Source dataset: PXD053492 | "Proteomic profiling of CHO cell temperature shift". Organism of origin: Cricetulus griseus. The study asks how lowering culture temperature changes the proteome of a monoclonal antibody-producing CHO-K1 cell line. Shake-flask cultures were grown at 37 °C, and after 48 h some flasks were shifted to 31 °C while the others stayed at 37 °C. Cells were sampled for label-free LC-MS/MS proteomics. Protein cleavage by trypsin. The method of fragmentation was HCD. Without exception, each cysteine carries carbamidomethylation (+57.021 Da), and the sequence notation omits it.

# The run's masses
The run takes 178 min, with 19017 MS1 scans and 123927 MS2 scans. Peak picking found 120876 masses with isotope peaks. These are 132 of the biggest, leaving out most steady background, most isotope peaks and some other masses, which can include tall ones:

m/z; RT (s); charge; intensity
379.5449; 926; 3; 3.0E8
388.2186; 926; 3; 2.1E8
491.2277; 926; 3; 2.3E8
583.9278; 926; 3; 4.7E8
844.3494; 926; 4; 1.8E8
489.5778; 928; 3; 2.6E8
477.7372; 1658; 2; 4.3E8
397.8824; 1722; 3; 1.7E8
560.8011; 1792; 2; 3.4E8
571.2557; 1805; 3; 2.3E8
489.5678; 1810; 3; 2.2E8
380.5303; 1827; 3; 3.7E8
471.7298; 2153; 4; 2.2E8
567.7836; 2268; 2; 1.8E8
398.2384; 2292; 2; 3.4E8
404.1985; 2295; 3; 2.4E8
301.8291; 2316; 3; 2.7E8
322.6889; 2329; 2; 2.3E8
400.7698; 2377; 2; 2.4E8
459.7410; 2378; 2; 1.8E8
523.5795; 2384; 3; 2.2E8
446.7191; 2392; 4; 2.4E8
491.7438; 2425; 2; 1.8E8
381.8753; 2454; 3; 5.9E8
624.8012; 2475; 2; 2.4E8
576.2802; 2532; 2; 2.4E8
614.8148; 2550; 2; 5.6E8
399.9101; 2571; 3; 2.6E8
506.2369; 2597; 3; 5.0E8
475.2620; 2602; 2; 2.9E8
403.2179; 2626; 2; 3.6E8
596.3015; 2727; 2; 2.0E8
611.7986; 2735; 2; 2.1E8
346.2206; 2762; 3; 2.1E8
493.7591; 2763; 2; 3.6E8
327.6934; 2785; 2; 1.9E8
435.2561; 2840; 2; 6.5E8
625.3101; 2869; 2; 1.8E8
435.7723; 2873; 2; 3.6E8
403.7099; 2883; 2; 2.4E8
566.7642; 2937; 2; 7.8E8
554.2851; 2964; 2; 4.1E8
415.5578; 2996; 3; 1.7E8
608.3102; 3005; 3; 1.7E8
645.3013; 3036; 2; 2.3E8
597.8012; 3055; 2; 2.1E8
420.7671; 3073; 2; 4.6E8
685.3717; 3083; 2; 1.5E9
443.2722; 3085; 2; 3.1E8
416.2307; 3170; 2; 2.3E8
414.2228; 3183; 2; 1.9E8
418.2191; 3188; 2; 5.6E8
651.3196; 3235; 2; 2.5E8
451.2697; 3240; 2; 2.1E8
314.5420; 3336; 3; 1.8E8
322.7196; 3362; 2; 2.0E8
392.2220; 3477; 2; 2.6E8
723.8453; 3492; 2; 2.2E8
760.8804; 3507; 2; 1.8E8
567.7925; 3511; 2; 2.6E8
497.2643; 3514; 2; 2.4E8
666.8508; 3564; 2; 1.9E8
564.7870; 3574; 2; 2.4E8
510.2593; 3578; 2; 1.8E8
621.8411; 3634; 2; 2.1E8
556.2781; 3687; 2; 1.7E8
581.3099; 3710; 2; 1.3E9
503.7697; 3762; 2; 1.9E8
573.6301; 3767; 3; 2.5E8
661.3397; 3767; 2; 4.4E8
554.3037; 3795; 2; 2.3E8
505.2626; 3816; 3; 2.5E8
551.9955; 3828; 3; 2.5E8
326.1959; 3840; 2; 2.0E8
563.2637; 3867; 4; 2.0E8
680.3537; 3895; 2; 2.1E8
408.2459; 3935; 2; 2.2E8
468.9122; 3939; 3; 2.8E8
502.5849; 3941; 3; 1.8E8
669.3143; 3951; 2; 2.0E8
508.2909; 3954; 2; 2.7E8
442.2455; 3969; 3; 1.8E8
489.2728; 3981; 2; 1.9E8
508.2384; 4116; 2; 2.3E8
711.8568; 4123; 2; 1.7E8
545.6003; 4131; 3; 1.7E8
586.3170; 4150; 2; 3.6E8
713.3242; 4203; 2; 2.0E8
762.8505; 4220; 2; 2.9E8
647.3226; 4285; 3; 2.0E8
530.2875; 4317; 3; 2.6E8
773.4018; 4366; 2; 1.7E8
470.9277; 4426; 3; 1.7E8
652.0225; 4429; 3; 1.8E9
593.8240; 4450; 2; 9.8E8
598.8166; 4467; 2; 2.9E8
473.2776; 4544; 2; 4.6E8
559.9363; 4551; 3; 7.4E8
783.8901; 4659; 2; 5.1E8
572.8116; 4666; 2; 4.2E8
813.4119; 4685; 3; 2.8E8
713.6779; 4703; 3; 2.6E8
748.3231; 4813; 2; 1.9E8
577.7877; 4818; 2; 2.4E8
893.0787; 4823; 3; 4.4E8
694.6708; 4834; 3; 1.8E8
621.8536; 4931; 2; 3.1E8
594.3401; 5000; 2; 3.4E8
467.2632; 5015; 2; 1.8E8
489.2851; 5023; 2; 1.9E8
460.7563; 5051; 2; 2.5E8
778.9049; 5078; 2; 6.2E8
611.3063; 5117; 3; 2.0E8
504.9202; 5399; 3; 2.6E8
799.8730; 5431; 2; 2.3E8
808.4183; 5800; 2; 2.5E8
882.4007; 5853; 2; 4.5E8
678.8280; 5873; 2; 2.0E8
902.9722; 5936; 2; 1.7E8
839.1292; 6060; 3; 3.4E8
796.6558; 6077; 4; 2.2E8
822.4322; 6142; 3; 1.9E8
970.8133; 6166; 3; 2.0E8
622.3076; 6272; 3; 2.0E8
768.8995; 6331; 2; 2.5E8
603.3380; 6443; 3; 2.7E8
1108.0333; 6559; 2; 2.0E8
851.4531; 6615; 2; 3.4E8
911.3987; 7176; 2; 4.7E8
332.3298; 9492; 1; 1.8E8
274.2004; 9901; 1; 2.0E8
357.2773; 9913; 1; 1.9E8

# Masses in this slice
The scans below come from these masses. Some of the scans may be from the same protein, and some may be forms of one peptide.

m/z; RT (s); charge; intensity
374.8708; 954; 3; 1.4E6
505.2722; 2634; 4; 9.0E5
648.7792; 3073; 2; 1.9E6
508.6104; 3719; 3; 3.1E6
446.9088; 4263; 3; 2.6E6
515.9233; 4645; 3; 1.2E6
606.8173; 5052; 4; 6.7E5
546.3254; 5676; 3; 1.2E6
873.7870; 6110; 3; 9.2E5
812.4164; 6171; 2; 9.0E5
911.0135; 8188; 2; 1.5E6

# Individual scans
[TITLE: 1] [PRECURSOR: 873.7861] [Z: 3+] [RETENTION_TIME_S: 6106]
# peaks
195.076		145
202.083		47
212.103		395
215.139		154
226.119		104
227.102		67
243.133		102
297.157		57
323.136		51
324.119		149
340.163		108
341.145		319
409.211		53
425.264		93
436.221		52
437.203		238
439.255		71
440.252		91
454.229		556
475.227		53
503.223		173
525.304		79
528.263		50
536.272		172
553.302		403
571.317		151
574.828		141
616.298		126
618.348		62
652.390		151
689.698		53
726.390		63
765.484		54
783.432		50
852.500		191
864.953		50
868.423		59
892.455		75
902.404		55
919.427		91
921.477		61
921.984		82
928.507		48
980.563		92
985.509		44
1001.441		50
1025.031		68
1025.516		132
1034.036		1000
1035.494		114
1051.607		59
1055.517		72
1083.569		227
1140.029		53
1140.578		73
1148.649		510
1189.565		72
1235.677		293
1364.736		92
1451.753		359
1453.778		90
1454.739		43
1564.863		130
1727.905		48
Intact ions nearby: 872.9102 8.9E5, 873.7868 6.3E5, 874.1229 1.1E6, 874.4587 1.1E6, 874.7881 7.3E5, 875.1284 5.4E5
ID: NPELVPQNYISESPAQSIVQHLR [99%]
From: von Willebrand factor A domain-containing protein 8 (Vwa8, G3HGT4)
Marked peaks: 425.264 y3 | 652.390 y5 | 765.484 y6 | 852.500 y7 | 980.563 y8 | 1051.607 y9 | 1148.649 y10 | 574.828 y10^2 | 1235.677 y11 | 618.348 y11^2 | 1364.736 y12 | 1451.753 y13 | 726.390 y13^2 | 1564.863 y14 | 1727.905 y15 | 921.477 y16^2 | 985.509 y17^2 | 1034.036 y18^2 | 1083.569 y19^2 | 212.103 b2 | 341.145 b3 | 454.229 b4 | 553.302 b5 | 892.455 b8 | 1055.517 b9 | 1025.031 y18-H2O^2 | 1025.516 y18-NH3^2 | 195.076 b2-NH3 | 323.136 b3-H2O | 324.119 b3-NH3 | 436.221 b4-H2O | 437.203 b4-NH3 | 536.272 b5-NH3 | 525.304 a5 | 215.139 internal-EL-CO | 226.119 internal-PQ | 227.102 internal-PE | 243.133 internal-EL | 297.157 internal-PAQ | 340.163 internal-PQN | 439.255 internal-PELV | 503.223 internal-PQNY | 921.984 y16^2 iso1

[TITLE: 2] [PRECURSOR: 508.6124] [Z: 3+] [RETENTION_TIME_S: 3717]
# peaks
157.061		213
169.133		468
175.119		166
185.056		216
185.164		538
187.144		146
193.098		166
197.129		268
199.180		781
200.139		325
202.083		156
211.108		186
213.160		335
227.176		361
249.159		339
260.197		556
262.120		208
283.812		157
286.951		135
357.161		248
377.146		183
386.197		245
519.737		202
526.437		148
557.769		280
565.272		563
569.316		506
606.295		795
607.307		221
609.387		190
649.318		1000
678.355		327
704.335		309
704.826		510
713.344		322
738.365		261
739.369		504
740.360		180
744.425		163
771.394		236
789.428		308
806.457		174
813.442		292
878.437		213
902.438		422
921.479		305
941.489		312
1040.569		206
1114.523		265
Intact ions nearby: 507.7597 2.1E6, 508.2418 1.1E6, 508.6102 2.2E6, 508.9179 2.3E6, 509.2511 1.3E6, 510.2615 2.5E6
ID: ILCPVQTSHIDIK [99%]
From: von Willebrand factor A domain-containing protein 8 (Vwa8, G3HGT4)
Marked peaks: 260.197 y2 | 813.442 y7 | 941.489 y8 | 1040.569 y9 | 569.316 y10^2 | 227.176 b2 | 199.180 a2

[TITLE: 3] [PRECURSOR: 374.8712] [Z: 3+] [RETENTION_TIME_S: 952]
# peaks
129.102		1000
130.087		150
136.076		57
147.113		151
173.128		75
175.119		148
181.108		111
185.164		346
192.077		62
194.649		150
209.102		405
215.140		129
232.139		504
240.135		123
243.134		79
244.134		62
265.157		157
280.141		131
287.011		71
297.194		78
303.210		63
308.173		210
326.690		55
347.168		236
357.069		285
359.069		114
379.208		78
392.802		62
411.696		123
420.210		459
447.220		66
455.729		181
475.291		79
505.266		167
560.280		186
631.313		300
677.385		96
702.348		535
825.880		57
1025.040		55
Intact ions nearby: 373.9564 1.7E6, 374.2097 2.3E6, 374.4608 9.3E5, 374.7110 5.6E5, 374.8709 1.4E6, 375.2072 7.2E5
ID: IVAHAANVDGR [99%]
From: von Willebrand factor A domain-containing protein 8 (Vwa8, G3HGT4)
Marked peaks: 175.119 y1 | 232.139 y2 | 347.168 y3 | 560.280 y5 | 631.313 y6 | 702.348 y7 | 420.210 y8^2 | 455.729 y9^2 | 505.266 y10^2 | 677.385 b7 | 411.696 y8-NH3^2 | 447.220 y9-NH3^2 | 185.164 a2 | 181.108 internal-AH-CO | 209.102 internal-AH | 280.141 internal-AHA | 308.173 internal-VAH | 379.208 internal-VAHA

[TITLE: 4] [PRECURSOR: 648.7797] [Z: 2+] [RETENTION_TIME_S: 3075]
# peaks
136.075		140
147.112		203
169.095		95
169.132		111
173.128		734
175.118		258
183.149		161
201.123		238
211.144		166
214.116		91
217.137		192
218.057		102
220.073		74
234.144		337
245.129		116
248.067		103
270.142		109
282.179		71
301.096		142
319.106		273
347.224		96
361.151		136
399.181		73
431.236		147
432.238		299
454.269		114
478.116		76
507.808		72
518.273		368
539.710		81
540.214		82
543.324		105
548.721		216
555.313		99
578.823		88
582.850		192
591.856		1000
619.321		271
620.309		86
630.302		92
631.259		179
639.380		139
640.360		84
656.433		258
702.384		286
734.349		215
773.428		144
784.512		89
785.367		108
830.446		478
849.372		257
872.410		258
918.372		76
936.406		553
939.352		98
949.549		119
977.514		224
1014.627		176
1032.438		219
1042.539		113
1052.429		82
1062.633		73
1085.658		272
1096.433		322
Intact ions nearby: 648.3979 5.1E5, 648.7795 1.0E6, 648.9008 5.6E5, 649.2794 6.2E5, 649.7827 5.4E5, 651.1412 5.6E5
ID: SLCSDDTPM[+15.9949]VR [99%]
From: Protein phosphatase 2, regulatory subunit A, beta (Ppp2r1b, G3H2G5)
Marked peaks: 175.118 y1 | 518.273 y4 | 619.321 y5 | 734.349 y6 | 849.372 y7 | 936.406 y8 | 1096.433 y9 | 548.721 y9^2 | 201.123 b2 | 361.151 b3 | 872.410 y8-CH4SO | 1032.438 y9-CH4SO | 173.128 a2
Looks chimeric with: LPATEKPVLLSK, 2+, precursor 648.40. Ions: 147.112 y1 | 211.144 b2 | 234.144 y2 | 282.179 b3 | 347.224 y3 | 640.360 b6 | 656.433 y6 | 1085.658 y10

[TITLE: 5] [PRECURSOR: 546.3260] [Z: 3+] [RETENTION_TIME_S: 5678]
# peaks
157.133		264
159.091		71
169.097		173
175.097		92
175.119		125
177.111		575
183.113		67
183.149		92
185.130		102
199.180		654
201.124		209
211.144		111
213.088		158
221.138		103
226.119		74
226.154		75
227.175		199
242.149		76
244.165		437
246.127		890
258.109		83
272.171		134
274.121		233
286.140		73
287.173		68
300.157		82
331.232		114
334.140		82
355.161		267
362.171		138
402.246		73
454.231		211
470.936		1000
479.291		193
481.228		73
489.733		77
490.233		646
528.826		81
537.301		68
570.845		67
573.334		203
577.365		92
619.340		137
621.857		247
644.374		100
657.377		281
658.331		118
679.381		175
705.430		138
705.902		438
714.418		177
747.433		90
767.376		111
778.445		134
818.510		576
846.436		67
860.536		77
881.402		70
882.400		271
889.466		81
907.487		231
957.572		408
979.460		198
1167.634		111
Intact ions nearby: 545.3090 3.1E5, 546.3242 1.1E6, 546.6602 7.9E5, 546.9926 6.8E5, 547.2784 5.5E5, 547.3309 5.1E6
ID: ILPAGEVPLKDIFPK [99%]
From: von Willebrand factor A domain-containing protein 8 (Vwa8, G3HGT4)
Marked peaks: 244.165 y2 | 619.340 y5 | 747.433 y6 | 957.572 y8 | 479.291 y8^2 | 528.826 y9^2 | 621.857 y11^2 | 657.377 y12^2 | 705.902 y13^2 | 470.936 y13^3 | 227.175 b2 | 226.154 y2-H2O | 199.180 a2 | 226.119 internal-PAG | 258.109 internal-AGE | 286.140 internal-GEV | 355.161 internal-PAGE | 454.231 internal-PAGEV | 714.418 internal-PLKDIF

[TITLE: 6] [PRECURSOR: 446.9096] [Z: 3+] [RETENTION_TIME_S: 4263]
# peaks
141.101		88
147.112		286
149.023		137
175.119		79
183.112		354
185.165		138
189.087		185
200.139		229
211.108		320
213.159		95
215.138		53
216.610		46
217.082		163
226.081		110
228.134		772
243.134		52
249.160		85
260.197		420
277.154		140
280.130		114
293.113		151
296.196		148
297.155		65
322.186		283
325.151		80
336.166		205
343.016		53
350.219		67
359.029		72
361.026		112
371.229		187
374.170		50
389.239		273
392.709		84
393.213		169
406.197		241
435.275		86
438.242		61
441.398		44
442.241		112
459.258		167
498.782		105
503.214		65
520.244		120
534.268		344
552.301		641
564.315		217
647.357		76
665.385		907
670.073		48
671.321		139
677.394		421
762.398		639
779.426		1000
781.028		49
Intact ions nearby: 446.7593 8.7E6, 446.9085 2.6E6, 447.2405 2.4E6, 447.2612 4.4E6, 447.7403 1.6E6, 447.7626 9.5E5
ID: ENVIVIHPDFR [90%]
From: von Willebrand factor A domain-containing protein 8 (Vwa8, G3HGT4)
Marked peaks: 175.119 y1 | 322.186 y2 | 534.268 y4 | 671.321 y5 | 336.166 y5^2 | 392.709 y6^2 | 442.241 y7^2 | 498.782 y8^2 | 226.081 b2-H2O | 325.151 b3-H2O

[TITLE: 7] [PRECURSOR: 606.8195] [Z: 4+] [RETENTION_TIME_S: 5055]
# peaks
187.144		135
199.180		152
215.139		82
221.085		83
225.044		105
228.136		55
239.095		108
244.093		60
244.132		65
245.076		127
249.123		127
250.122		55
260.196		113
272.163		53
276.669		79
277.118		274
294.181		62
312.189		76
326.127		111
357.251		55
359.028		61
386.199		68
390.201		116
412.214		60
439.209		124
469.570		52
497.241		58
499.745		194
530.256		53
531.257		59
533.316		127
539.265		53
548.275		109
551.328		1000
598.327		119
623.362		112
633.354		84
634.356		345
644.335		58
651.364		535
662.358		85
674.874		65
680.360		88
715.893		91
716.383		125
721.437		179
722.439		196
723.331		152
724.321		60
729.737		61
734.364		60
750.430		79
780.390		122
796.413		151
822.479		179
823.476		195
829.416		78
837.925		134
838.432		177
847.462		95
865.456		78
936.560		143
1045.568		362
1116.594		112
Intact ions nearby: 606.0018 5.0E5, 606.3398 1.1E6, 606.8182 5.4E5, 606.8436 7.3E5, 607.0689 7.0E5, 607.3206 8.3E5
ID: MGHILVVDEADKAPTNVTCILK [99%]
From: von Willebrand factor A domain-containing protein 8 (Vwa8, G3HGT4)
Marked peaks: 260.196 y2 | 187.144 y3^2 | 533.316 y4 | 634.356 y5 | 847.462 y7 | 1045.568 y9 | 1116.594 y10 | 680.360 y12^2 | 715.893 y13^2 | 837.925 y15^2 | 326.127 b3 | 439.209 b4 | 651.364 b6 | 750.430 b7 | 865.456 b8 | 829.416 y15-NH3^2 | 633.354 b6-H2O | 780.390 b15-H2O^2 | 722.439 a7 | 386.199 internal-ADKA | 838.432 y15^2 iso1

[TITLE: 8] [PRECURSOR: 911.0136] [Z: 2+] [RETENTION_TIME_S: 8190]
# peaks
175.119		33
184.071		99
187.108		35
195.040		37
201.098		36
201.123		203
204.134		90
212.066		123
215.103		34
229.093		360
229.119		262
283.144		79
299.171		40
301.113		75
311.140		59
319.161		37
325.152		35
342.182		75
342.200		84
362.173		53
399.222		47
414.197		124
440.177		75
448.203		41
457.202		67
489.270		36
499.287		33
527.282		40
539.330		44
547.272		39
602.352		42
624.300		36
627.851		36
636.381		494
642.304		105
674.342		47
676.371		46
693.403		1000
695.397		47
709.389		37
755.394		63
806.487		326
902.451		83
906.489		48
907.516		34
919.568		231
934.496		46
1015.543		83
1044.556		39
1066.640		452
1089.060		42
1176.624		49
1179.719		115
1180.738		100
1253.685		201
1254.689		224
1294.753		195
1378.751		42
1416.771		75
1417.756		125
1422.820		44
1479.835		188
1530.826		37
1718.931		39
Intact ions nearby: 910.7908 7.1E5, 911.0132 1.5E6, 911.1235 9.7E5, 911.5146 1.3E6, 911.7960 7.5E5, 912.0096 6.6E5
ID: DLLGQDIFLIGPPGPLR [99%]
From: von Willebrand factor A domain-containing protein 8 (Vwa8, G3HGT4)
Marked peaks: 175.119 y1 | 539.330 y5 | 636.381 y6 | 693.403 y7 | 806.487 y8 | 919.568 y9 | 1066.640 y10 | 1179.719 y11 | 1294.753 y12 | 1422.820 y13 | 1479.835 y14 | 229.119 b2 | 342.200 b3 | 399.222 b4 | 527.282 b5 | 642.304 b6 | 755.394 b7 | 902.451 b8 | 1015.543 b9 | 676.371 y7-NH3 | 624.300 b6-H2O | 201.123 a2 | 499.287 a5 | 299.171 internal-LGQ | 301.113 internal-GQD | 414.197 internal-LGQD | 489.270 internal-DIFL
Looks chimeric with: NNIDVFYFSTLYPLHVLFVEDGK, 3+, precursor 910.80. Ions: 204.134 y2 | 229.093 b2 | 319.161 y3 | 448.203 y4 | 457.202 b4 | 547.272 y5 | 906.489 y8 | 1253.685 y11

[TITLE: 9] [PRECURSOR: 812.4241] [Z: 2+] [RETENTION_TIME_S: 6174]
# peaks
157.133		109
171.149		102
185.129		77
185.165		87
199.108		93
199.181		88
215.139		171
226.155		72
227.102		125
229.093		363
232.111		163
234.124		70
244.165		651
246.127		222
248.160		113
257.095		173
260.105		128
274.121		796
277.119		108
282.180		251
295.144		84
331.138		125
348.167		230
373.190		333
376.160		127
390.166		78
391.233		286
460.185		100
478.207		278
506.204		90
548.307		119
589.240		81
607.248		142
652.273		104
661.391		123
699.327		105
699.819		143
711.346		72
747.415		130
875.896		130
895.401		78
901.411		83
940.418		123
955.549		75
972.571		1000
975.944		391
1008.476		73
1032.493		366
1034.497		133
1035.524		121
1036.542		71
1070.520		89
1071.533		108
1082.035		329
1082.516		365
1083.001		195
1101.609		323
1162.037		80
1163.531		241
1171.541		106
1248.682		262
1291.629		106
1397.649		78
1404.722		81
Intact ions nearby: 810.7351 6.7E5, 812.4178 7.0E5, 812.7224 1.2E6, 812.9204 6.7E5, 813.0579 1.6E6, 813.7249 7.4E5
ID: GGNFFEPTLLSNVTK [99%]
From: Succinate-semialdehyde dehydrogenase (Aldh5a1, A0A8C2M040)
Marked peaks: 248.160 y2 | 548.307 y5 | 661.391 y6 | 972.571 y9 | 1101.609 y10 | 1248.682 y11 | 229.093 b3 | 376.160 b4 | 652.273 b6 | 955.549 y9-NH3 | 506.204 b5-NH3 | 348.167 a4
Looks chimeric with: LCVIAECGELKEGDDWGIFPK, 3+, precursor 812.72. Ions: 244.165 y2 | 274.121 b2 | 373.190 b3 | 391.233 y3 | 747.415 y6 | 1034.497 y9 | 1163.531 y10 | 1291.629 y11 | 1404.722 y12

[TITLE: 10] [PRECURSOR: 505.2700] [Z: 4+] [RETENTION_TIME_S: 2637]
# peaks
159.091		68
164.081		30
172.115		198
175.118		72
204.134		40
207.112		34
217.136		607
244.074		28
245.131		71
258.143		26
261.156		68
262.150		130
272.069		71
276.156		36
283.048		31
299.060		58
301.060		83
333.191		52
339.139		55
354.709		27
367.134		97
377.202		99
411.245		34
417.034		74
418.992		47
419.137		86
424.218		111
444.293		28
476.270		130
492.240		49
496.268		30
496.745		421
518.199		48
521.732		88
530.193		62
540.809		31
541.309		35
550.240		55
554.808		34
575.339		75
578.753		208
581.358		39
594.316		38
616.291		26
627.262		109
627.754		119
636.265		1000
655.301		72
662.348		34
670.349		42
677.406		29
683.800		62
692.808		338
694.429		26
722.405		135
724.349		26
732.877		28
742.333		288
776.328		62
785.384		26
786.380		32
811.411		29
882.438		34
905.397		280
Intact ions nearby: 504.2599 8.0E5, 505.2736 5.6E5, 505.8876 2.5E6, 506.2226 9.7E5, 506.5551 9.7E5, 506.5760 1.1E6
ID: RPSSLEKPNVTNTGIYGGK [90%]
From: von Willebrand factor A domain-containing protein 8 (Vwa8, G3HGT4)
Marked peaks: 204.134 y2 | 261.156 y3 | 424.218 y4 | 594.316 y6 | 541.309 b5 | 670.349 b6 | 554.808 b10^2 | 662.348 b12^2 | 262.150 b5-H2O^2 | 496.268 b9-H2O^2 | 732.877 b14-NH3^2
Looks chimeric with: QCFVVTEK, 2+, precursor 505.75. Ions: 276.156 y2 | 377.202 y3 | 476.270 y4 | 575.339 y5 | 722.405 y6 | 882.438 y7

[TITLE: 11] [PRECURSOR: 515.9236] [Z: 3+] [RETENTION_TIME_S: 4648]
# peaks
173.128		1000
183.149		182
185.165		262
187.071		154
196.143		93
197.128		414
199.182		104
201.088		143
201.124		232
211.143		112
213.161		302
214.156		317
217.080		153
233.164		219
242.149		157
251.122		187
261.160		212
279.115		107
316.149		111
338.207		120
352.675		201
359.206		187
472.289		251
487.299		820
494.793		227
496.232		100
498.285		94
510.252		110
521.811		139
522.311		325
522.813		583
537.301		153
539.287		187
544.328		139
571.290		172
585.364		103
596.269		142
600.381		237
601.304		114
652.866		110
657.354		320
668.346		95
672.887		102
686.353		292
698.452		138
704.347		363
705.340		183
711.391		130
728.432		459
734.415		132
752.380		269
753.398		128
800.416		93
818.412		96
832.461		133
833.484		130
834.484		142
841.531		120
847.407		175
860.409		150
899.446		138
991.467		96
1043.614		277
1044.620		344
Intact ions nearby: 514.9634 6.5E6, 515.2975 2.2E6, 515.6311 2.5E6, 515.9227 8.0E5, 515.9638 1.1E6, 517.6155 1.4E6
ID: QLLAEMMQSHMVK [90%]
From: von Willebrand factor A domain-containing protein 8 (Vwa8, G3HGT4)
Marked peaks: 601.304 y5 | 860.409 y7 | 496.232 y8^2 | 596.269 y10^2 | 242.149 b2 | 686.353 b6 | 338.207 b3-NH3 | 537.301 b5-H2O | 668.346 b6-H2O | 214.156 a2 | 510.252 precursor-NH3^3

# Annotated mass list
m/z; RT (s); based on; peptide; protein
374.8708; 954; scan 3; IVAHAANVDGR; Vwa8
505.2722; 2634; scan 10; RPSSLEKPNVTNTGIYGGK; Vwa8
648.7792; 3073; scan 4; SLCSDDTPM[+15.9949]VR; Ppp2r1b
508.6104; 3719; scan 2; ILCPVQTSHIDIK; Vwa8
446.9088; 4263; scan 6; ENVIVIHPDFR; Vwa8
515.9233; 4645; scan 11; QLLAEMMQSHMVK; Vwa8
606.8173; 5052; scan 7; MGHILVVDEADKAPTNVTCILK; Vwa8
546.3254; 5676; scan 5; ILPAGEVPLKDIFPK; Vwa8
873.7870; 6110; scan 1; NPELVPQNYISESPAQSIVQHLR; Vwa8
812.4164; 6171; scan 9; GGNFFEPTLLSNVTK; Aldh5a1
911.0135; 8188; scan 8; DLLGQDIFLIGPPGPLR; Vwa8

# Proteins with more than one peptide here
- Scans 1, 2, 3, 5, 6, 7, 8, 10 and 11: 9 peptides of von Willebrand factor A domain-containing protein 8 (Vwa8, G3HGT4). These scans cover residues 71-93, 99-115, 428-440, 839-860, 876-897, 1062-1074, 1386-1404 and 1427-1441 of its 1905 residues.